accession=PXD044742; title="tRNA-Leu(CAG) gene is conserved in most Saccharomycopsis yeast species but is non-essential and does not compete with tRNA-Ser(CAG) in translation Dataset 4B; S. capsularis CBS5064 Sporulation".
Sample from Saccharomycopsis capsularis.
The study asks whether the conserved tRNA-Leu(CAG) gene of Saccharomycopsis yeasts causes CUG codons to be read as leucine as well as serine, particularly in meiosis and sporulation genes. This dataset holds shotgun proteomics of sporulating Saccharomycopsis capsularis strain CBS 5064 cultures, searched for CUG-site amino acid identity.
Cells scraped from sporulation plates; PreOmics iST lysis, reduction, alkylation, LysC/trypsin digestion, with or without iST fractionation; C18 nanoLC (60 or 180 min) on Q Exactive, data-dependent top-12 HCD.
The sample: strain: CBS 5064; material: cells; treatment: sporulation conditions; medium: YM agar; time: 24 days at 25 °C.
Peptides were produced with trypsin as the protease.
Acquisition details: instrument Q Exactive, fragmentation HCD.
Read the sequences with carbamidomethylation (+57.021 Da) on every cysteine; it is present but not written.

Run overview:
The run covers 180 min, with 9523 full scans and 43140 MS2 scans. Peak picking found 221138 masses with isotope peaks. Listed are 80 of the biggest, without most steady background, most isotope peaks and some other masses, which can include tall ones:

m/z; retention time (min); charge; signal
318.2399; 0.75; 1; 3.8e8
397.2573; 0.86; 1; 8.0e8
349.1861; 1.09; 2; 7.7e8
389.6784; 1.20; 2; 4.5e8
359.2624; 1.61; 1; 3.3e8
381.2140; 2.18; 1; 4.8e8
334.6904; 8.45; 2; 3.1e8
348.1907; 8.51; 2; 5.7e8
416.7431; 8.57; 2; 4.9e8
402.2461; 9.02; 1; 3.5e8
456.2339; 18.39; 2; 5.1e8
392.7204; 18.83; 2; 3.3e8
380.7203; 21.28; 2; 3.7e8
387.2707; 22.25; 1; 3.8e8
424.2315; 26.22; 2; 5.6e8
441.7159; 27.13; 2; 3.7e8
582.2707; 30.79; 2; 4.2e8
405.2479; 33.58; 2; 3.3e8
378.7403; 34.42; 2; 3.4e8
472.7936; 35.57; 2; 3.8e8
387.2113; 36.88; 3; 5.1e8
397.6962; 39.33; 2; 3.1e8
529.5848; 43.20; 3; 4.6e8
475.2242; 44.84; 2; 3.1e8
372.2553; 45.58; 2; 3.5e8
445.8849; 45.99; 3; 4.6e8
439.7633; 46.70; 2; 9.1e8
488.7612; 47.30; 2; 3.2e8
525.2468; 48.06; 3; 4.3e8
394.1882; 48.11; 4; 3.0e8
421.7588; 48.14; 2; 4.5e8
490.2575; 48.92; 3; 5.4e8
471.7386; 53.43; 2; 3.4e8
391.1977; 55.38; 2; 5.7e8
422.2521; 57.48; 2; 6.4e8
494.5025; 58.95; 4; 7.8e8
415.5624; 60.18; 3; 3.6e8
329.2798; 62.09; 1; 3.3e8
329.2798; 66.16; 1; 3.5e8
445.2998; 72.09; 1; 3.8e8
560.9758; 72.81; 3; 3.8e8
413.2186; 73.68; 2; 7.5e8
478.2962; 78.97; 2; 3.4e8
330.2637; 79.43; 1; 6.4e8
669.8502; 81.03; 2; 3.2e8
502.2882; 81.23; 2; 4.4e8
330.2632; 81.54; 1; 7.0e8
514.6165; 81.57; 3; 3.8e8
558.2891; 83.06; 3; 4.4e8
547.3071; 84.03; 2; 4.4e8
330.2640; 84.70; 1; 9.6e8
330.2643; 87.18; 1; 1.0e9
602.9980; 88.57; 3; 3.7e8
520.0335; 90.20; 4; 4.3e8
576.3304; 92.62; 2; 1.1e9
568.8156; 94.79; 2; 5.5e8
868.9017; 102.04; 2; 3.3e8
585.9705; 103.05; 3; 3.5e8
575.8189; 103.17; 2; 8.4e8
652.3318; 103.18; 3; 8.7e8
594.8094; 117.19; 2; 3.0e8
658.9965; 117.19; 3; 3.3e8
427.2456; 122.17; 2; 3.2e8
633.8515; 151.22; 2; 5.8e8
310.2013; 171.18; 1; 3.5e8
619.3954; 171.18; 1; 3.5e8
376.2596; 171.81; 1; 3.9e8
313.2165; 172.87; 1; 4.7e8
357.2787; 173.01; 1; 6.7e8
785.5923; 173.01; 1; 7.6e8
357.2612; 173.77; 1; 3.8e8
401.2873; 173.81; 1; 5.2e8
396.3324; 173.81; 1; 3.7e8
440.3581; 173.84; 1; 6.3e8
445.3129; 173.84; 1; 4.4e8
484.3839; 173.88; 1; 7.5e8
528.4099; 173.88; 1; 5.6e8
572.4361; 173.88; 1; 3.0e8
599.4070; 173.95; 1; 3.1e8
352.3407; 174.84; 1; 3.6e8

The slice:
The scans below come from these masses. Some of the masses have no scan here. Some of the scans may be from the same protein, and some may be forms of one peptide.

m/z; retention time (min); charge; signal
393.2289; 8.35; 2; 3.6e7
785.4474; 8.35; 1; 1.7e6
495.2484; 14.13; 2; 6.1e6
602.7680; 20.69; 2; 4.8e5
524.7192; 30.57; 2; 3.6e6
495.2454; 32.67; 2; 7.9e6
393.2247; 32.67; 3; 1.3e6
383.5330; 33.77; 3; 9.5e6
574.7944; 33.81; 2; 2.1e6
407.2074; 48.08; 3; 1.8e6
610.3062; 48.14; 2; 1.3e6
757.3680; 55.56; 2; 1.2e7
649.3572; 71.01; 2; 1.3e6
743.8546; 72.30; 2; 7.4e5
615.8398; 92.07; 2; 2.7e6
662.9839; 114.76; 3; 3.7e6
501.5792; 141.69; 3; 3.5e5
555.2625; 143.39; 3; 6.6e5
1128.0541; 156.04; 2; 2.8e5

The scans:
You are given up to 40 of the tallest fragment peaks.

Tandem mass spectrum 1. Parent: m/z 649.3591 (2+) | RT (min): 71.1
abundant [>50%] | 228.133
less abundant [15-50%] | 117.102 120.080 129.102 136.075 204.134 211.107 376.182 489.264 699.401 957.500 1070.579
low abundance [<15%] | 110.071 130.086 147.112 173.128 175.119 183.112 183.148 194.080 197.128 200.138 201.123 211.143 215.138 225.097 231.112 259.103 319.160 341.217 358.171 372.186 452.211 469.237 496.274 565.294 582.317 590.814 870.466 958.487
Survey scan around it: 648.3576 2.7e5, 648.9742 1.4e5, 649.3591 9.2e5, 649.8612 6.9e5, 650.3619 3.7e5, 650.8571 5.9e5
Identified fragments: 129.102 = y1-H2O, 130.086 = y1-NH3, 147.112 = y1, 173.128 = int. LS-CO, 183.112 = int. LS-H2O, 183.148 = int. PI-CO, 200.138 = a2, 201.123 = int. LS, 204.134 = y2, 211.107 = b2-NH3, 211.143 = int. PI, 228.133 = b2, 259.103 = int. SGN, 319.160 = y3, 341.217 = b3, 358.171 = y4-H2O, 372.186 = int. LSGN, 376.182 = y4, 489.264 = y5, 496.274 = int. PIIGD, 590.814 = y12-H2O 2+, 699.401 = y7, 870.466 = y9, 957.500 = y10, 1070.579 = y11
Potential peptides: {"VQLSGNPIIGDGK": "99%"}
Protein: 1,3-beta-glucan synthase (DASC09_014040, A0AAV5QI67, Saccharomycopsis crataegensis)

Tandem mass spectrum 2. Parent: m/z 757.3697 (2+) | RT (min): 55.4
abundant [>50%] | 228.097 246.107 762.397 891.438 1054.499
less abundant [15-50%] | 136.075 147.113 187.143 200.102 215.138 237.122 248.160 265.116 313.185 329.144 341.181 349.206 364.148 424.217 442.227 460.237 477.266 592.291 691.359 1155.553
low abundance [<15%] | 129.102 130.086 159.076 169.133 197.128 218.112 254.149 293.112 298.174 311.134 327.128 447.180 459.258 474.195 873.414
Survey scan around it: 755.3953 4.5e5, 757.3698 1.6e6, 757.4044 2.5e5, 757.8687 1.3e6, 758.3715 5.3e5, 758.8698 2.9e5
Identified fragments: 129.102 = y1-H2O, 130.086 = y1-NH3, 136.075 = imm(Y), 147.113 = y1, 159.076 = int. GT, 187.143 = int. TL-CO, 197.128 = int. TL-H2O, 215.138 = int. TL, 218.112 = a3, 228.097 = b3-H2O, 237.122 = int. TY-CO, 246.107 = b3, 248.160 = y2, 265.116 = int. TY, 293.112 = int. YE, 341.181 = b4-H2O, 349.206 = y3, 364.148 = int. YEA, 442.227 = b5-H2O, 459.258 = y4-H2O, 460.237 = b5, 477.266 = y4, 592.291 = y5, 691.359 = y6, 762.397 = y7, 891.438 = y8, 1054.499 = y9, 1155.553 = y10
Potential peptides: {"SGTLTYEAVDQTTK": "99%"}
Protein: Succinate--CoA ligase [ADP-forming] subunit alpha, mitochondrial (DASC09_052170, A0AAV5QTI8, Saccharomycopsis crataegensis)

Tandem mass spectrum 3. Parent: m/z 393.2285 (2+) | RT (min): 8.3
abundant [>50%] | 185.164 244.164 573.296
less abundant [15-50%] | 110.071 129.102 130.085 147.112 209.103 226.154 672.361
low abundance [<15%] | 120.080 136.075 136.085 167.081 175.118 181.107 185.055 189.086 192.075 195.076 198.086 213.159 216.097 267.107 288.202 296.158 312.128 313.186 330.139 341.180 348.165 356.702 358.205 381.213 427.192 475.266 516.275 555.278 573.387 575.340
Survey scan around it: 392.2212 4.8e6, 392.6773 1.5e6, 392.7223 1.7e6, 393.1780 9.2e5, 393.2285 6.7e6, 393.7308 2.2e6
Identified fragments: 129.102 = y1-H2O, 130.085 = y1-NH3, 147.112 = y1, 185.164 = a2, 198.086 = int. TN-H2O, 213.159 = b2, 216.097 = int. TN, 226.154 = y2-H2O, 244.164 = y2, 330.139 = int. GGTN, 341.180 = y3-NH3, 358.205 = y3, 516.275 = y5, 573.296 = y6, 672.361 = y7
Potential peptides: {"IVGGTNPK": "99%"}
Protein: Succinate--CoA ligase [ADP-forming] subunit alpha, mitochondrial (DASC09_052170, A0AAV5QTI8, Saccharomycopsis crataegensis)

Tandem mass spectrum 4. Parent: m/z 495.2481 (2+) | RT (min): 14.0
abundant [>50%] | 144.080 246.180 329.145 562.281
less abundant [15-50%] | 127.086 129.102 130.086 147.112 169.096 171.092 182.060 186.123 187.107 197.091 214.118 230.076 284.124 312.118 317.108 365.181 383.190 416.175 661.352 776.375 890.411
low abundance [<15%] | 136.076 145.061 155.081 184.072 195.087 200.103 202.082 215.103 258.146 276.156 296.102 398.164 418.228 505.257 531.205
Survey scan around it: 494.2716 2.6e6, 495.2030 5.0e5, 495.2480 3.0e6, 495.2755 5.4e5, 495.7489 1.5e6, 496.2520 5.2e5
Identified fragments: 129.102 = y1-H2O, 130.086 = y1-NH3, 145.061 = int. GS, 147.112 = y1, 184.072 = int. GSG-H2O, 186.123 = a2, 187.107 = int. DV-CO, 197.091 = b2-NH3, 202.082 = int. GSG, 214.118 = b2, 215.103 = int. DV, 230.076 = int. ND, 246.180 = y2, 312.118 = b3-NH3, 317.108 = int. GSGD, 329.145 = b3, 418.228 = y4, 505.257 = y5, 562.281 = y6, 661.352 = y7, 776.375 = y8, 890.411 = y9
Potential peptides: {"VNDVGSGDVK": "99%"}
Protein: 2-oxoglutarate dehydrogenase, mitochondrial (DASC09_060480, A0AAV5QVJ2, Saccharomycopsis crataegensis)

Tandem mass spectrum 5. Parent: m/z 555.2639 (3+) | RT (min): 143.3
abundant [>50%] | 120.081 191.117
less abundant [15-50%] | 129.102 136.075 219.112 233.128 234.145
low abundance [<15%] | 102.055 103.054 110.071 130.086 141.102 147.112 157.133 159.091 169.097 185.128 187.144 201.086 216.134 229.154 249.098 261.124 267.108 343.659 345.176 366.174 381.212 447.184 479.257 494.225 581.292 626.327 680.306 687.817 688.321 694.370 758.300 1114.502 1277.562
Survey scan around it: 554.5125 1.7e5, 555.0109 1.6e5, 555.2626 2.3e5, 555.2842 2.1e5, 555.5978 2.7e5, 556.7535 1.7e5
Identified fragments: 102.055 = imm(E), 120.081 = imm(F), 129.102 = y1-H2O, 130.086 = y1-NH3, 136.075 = imm(Y), 141.102 = int. AP-CO, 147.112 = y1, 159.091 = imm(W), 169.097 = int. AP, 191.117 = a2, 216.134 = y2-H2O, 219.112 = b2, 233.128 = int. PY-CO, 234.145 = y2, 261.124 = int. PY, 345.176 = y3-H2O, 494.225 = y4, 680.306 = y5, 687.817 = y11 2+, 758.300 = b7, 1114.502 = y9, 1277.562 = y10
Potential peptides: {"AFAPYADLIWMESK with a sodium ion in place of a proton (+21.982 Da); the site is not settled": "90%"}
Protein: Isocitrate lyase (DASC09_003340, A0AAV5QE71, Saccharomycopsis crataegensis)

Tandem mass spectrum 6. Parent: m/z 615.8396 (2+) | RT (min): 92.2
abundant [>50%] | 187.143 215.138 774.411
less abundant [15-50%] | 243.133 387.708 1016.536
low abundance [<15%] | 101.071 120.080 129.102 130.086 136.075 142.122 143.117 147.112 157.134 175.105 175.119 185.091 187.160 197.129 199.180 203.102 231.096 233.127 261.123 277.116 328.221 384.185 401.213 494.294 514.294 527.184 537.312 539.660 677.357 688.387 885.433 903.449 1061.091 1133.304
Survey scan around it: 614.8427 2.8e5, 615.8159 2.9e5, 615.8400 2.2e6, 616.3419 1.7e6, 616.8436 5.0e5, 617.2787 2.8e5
Identified fragments: 136.075 = imm(Y), 175.119 = y1, 187.143 = a2, 197.129 = b2-H2O, 215.138 = b2, 233.127 = int. PY-CO, 243.133 = int. LE, 261.123 = int. PY, 328.221 = b3, 384.185 = y3-NH3, 387.708 = y6 2+, 401.213 = y3, 514.294 = y4, 677.357 = y5, 774.411 = y6, 885.433 = y7-H2O, 903.449 = y7, 1016.536 = y8
Potential peptides: {"TILEPYLPER": "99%"}
Protein: 26S proteasome regulatory subunit RPN2 (DASC09_049880, A0AAV5QU54, Saccharomycopsis crataegensis)

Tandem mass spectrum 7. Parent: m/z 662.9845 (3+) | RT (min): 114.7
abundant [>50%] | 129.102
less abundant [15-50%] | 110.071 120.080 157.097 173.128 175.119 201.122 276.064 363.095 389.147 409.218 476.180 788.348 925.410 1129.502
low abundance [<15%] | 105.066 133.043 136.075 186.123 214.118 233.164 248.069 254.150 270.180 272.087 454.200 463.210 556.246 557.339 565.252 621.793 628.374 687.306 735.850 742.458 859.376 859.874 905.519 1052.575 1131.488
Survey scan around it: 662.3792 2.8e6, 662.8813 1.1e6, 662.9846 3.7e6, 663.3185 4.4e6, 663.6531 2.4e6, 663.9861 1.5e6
Identified fragments: 110.071 = imm(H), 120.080 = imm(F), 129.102 = a2, 133.043 = imm(C(cam)), 136.075 = imm(Y), 157.097 = b2, 173.128 = int. LS-CO, 175.119 = y1, 201.122 = int. LS, 248.069 = int. SC, 270.180 = b3, 276.064 = int. CD, 363.095 = int. SCD, 389.147 = int. CDL, 409.218 = y3, 454.200 = y7-H2O 2+, 463.210 = y7 2+, 476.180 = int. LSCD, 556.246 = y9-H2O 2+, 565.252 = y9 2+, 621.793 = y10 2+, 687.306 = y5, 735.850 = y12 2+, 788.348 = y6, 859.376 = y14 2+, 859.874 = y14 2+ iso1, 925.410 = y7, 1129.502 = y9
Potential peptides: {"GVLSCDLIGFHTYDYAR": "99%"}
Protein: Trehalose-6-phosphate synthase (DASC09_042690, A0AAV5QR85, Saccharomycopsis crataegensis)

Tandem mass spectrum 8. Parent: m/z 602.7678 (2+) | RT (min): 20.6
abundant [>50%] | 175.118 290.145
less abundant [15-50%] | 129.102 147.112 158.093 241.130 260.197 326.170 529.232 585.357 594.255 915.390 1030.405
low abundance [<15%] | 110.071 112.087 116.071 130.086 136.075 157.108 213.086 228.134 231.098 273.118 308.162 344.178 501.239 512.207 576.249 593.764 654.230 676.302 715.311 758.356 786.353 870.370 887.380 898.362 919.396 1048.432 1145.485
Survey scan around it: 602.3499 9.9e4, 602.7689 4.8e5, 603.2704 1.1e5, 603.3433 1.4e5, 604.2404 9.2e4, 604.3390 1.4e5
Identified fragments: 112.087 = imm(R-NH3), 157.108 = y1-H2O, 158.093 = y1-NH3, 175.118 = y1, 273.118 = y2-NH3, 290.145 = y2, 501.239 = a4, 512.207 = b4-NH3, 529.232 = b4, 593.764 = prec-H2O 2+, 594.255 = prec-NH3 2+, 676.302 = y5, 715.311 = b5, 758.356 = a6, 786.353 = b6, 898.362 = b7-NH3, 915.390 = b7, 919.396 = y7, 1030.405 = b8, 1048.432 = y8
Potential peptides: {"RENEWAEDR": "99%"}
Protein: E3 ubiquitin ligase complex SCF subunit (DASC09_007470, A0AAV5QFM5, Saccharomycopsis crataegensis)

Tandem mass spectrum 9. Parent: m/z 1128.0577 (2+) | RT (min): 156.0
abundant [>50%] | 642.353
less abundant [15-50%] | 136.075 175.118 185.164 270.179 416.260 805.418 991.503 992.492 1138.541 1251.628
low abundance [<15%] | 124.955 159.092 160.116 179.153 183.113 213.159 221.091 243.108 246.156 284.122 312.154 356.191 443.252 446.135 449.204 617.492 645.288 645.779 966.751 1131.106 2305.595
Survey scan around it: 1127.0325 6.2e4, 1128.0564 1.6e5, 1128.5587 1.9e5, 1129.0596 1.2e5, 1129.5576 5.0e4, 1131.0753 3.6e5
Identified fragments: 136.075 = imm(Y), 159.092 = imm(W), 175.118 = y1, 185.164 = a2, 213.159 = b2, 221.091 = int. GY, 243.108 = int. NQ, 246.156 = y2, 270.179 = b3, 284.122 = int. PEG, 356.191 = int. NQL, 416.260 = y4, 449.204 = int. IGYD, 642.353 = y6, 645.288 = b6-H2O, 805.418 = y7, 991.503 = y8
Potential peptides: {"VIGYDDVNQLFWYPEGIAR": "99%"}
Protein: 1,3-beta-glucan synthase (DASC09_014040, A0AAV5QI67, Saccharomycopsis crataegensis)

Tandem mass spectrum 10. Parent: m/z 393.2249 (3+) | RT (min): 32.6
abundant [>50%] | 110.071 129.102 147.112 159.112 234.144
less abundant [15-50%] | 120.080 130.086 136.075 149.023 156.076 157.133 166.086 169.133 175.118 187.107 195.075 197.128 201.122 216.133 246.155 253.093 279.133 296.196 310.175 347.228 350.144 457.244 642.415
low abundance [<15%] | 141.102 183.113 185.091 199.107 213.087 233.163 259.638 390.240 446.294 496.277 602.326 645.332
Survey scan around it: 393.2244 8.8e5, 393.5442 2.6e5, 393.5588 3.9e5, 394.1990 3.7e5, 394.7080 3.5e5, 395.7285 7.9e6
Identified fragments: 110.071 = imm(H), 129.102 = y1-H2O, 130.086 = y1-NH3, 147.112 = y1, 159.112 = a2, 169.133 = int. PV-CO, 183.113 = int. IS-H2O, 185.091 = int. SP, 187.107 = b2, 197.128 = int. PV, 201.122 = int. IS, 213.087 = int. PD, 216.133 = y2-H2O, 234.144 = y2, 253.093 = int. DH, 296.196 = int. PVV, 347.228 = y3, 350.144 = int. PDH, 390.240 = y7 2+, 446.294 = y4, 496.277 = y9 2+, 642.415 = y6, 645.332 = int. PDHPVV
Potential peptides: {"VSPDHPVVISK": "99%"}
Protein: Carbamoyl phosphate synthase arginine-specific large chain (DASC09_018130, A0AAV5QI21, Saccharomycopsis crataegensis)

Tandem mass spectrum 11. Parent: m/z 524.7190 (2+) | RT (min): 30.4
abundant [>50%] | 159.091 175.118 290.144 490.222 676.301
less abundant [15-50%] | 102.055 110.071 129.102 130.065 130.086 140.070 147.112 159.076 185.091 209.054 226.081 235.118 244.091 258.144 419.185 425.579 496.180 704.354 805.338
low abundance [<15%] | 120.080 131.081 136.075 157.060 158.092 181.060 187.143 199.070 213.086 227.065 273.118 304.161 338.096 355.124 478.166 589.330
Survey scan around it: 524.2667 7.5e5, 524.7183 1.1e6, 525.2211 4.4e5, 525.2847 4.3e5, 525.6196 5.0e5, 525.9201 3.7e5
Against scan 8, this peptide measures about 156.10 Da lighter. The peaks in common include that scan's y1, y2 and y5.
Identified fragments: 102.055 = a1, 158.092 = y1-NH3, 159.091 = imm(W), 175.118 = y1, 226.081 = b2-H2O, 227.065 = b2-NH3, 244.091 = b2, 273.118 = y2-NH3, 290.144 = y2, 355.124 = b3-H2O, 419.185 = y3, 490.222 = y4, 676.301 = y5, 805.338 = y6
Potential peptides: {"ENEWAEDR": "99%"}
Protein: E3 ubiquitin ligase complex SCF subunit (DASC09_007470, A0AAV5QFM5, Saccharomycopsis crataegensis)

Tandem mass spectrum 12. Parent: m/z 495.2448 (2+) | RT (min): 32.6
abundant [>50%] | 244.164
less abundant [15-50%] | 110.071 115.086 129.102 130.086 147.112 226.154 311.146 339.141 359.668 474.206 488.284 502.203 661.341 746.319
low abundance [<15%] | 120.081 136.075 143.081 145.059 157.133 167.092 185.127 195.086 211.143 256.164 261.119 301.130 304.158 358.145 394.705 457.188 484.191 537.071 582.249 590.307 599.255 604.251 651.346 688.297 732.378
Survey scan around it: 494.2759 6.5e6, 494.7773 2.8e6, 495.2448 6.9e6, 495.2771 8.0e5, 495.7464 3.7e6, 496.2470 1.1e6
Identified fragments: no assignments
Potential peptides: none found

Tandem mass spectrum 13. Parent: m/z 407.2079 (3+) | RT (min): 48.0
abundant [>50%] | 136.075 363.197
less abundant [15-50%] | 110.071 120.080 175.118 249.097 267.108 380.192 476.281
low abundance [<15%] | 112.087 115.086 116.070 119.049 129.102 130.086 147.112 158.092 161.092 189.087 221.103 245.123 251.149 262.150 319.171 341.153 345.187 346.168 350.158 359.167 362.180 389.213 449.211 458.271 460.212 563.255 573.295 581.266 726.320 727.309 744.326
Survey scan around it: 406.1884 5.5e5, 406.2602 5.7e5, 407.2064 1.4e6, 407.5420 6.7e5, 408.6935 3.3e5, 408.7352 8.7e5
Identified fragments: 110.071 = imm(H), 112.087 = imm(R-NH3), 136.075 = imm(Y), 158.092 = y1-NH3, 161.092 = int. TS-CO, 175.118 = y1, 189.087 = int. TS, 245.123 = y2-NH3, 249.097 = b2-H2O, 251.149 = int. HL, 262.150 = y2, 267.108 = b2, 345.187 = y3-H2O, 346.168 = y3-NH3, 362.180 = b3-H2O, 363.197 = y3, 380.192 = b3, 449.211 = b4-H2O, 458.271 = y4-H2O, 476.281 = y4, 563.255 = b5-H2O, 581.266 = b5, 726.320 = b6-H2O, 727.309 = b6-NH3, 744.326 = b6
Potential peptides: {"EHLSNYLTSR": "99%"}
Protein: Nucleolar protein 58 (DASC09_049470, A0AAV5QSQ8, Saccharomycopsis crataegensis)

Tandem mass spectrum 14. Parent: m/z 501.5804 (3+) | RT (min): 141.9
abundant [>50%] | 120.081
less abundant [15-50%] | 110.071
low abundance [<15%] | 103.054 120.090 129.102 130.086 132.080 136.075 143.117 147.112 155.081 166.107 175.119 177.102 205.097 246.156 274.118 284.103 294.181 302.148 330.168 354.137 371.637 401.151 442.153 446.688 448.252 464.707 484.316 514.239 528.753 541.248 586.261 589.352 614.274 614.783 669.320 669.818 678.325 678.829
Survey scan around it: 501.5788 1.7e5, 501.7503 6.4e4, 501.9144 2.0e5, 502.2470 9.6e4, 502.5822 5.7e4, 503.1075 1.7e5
Identified fragments: 120.081 = imm(F), 129.102 = y1-H2O, 130.086 = y1-NH3, 147.112 = y1, 155.081 = int. PG, 177.102 = a2, 205.097 = b2, 294.181 = y2, 302.148 = int. PGF, 448.252 = y4, 528.753 = y10 2+, 669.320 = y13-H2O 2+, 669.818 = y13-NH3 2+, 678.325 = y13 2+, 678.829 = y13 2+ iso1
Potential peptides: {"FGLEGAESLIPGFK and a potassium ion in place of a proton (+37.956 Da), position not fixed by the fragments": "40%"}
Protein: 2-oxoglutarate dehydrogenase, mitochondrial (DASC09_060480, A0AAV5QVJ2, Saccharomycopsis crataegensis), if the peptide is right

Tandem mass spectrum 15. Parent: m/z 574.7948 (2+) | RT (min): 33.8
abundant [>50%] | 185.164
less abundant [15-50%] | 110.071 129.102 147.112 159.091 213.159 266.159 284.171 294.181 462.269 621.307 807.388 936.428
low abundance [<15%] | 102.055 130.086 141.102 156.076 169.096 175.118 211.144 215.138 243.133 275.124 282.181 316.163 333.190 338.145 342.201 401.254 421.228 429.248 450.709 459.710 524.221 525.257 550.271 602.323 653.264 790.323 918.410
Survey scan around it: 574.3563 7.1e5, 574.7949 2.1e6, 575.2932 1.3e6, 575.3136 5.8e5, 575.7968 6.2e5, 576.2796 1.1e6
Identified fragments: 102.055 = imm(E), 110.071 = imm(H), 129.102 = y1-H2O, 130.086 = y1-NH3, 147.112 = y1, 159.091 = imm(W), 185.164 = a2, 213.159 = b2, 215.138 = int. IE-CO, 243.133 = int. IE, 266.159 = y2-H2O, 275.124 = int. HH, 284.171 = y2, 338.145 = int. AEH, 342.201 = b3, 421.228 = y3, 459.710 = y7-H2O 2+, 524.221 = int. WAEH, 525.257 = y8 2+, 550.271 = y4, 621.307 = y5, 807.388 = y6, 918.410 = y7-H2O, 936.428 = y7
Potential peptides: {"VIEWAEHHK": "99%"}
Protein: E3 ubiquitin ligase complex SCF subunit (DASC09_007470, A0AAV5QFM5, Saccharomycopsis crataegensis)

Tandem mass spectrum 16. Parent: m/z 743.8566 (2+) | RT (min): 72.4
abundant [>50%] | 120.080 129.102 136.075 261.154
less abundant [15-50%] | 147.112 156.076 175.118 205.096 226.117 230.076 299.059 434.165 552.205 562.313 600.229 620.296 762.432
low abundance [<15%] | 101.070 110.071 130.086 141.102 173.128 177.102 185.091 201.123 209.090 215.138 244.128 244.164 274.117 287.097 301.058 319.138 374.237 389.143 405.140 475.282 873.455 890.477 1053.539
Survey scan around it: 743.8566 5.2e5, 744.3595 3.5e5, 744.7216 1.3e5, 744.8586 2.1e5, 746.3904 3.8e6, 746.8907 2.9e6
Identified fragments: 101.070 = imm(Q), 120.080 = imm(F), 129.102 = y1-H2O, 130.086 = y1-NH3, 136.075 = imm(Y), 147.112 = y1, 177.102 = a2, 205.096 = b2, 230.076 = int. ND, 244.128 = y2-NH3, 261.154 = y2, 287.097 = int. GND, 319.138 = b3, 374.237 = y3, 434.165 = b4, 873.455 = y8-NH3, 890.477 = y8, 1053.539 = y9
Potential peptides: {"FGNDYQVMSAINK": "98%"}
Protein: Sap190 protein (DASC09_005860, A0AAV5QEV3, Saccharomycopsis crataegensis)

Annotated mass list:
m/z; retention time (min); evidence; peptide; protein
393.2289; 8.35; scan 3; IVGGTNPK; Succinate--CoA ligase [ADP-forming] subunit alpha, mitochondrial (A0AAV5QTI8)
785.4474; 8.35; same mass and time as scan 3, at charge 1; IVGGTNPK; Succinate--CoA ligase [ADP-forming] subunit alpha, mitochondrial (A0AAV5QTI8)
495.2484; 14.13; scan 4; VNDVGSGDVK; 2-oxoglutarate dehydrogenase, mitochondrial (A0AAV5QVJ2)
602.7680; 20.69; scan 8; RENEWAEDR; E3 ubiquitin ligase complex SCF subunit (A0AAV5QFM5)
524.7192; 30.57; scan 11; ENEWAEDR; E3 ubiquitin ligase complex SCF subunit (A0AAV5QFM5)
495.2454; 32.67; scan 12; unknown; -
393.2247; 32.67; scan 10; VSPDHPVVISK; Carbamoyl phosphate synthase arginine-specific large chain (A0AAV5QI21)
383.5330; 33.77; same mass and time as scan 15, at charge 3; VIEWAEHHK; E3 ubiquitin ligase complex SCF subunit (A0AAV5QFM5)
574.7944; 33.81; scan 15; VIEWAEHHK; E3 ubiquitin ligase complex SCF subunit (A0AAV5QFM5)
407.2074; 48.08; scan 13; EHLSNYLTSR; Nucleolar protein 58 (A0AAV5QSQ8)
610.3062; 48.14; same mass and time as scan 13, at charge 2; EHLSNYLTSR; Nucleolar protein 58 (A0AAV5QSQ8)
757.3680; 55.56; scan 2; SGTLTYEAVDQTTK; Succinate--CoA ligase [ADP-forming] subunit alpha, mitochondrial (A0AAV5QTI8)
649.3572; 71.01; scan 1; VQLSGNPIIGDGK; 1,3-beta-glucan synthase (A0AAV5QI67)
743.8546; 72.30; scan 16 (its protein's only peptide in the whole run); FGNDYQVMSAINK; Sap190 protein (A0AAV5QEV3) (rests on one peptide)
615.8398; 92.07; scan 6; TILEPYLPER; 26S proteasome regulatory subunit RPN2 (A0AAV5QU54)
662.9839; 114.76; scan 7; GVLSCDLIGFHTYDYAR; Trehalose-6-phosphate synthase (A0AAV5QR85)
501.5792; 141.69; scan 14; FGLEGAESLIPGFK and a potassium ion in place of a proton (+37.956 Da), position not fixed by the fragments (only a guess); 2-oxoglutarate dehydrogenase, mitochondrial (A0AAV5QVJ2), if the peptide is right
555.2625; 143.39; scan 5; AFAPYADLIWMESK and a sodium ion in place of a proton (+21.982 Da), position not fixed by the fragments; Isocitrate lyase (A0AAV5QE71)
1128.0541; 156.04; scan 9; VIGYDDVNQLFWYPEGIAR; 1,3-beta-glucan synthase (A0AAV5QI67)

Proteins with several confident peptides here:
- Scans 1 and 9: 2 peptides of 1,3-beta-glucan synthase (DASC09_014040, A0AAV5QI67, Saccharomycopsis crataegensis). These scans cover residues 398-416 and 1082-1094 of its 1885 residues.
- Scans 2 and 3: 2 peptides of Succinate--CoA ligase [ADP-forming] subunit alpha, mitochondrial (DASC09_052170, A0AAV5QTI8, Saccharomycopsis crataegensis). These scans cover residues 62-69 and 182-195 of its 329 residues.
- Scans 8, 11 and 15: 3 peptides of E3 ubiquitin ligase complex SCF subunit (DASC09_007470, A0AAV5QFM5, Saccharomycopsis crataegensis). These scans cover residues 63-71 and 159-167 of its 167 residues.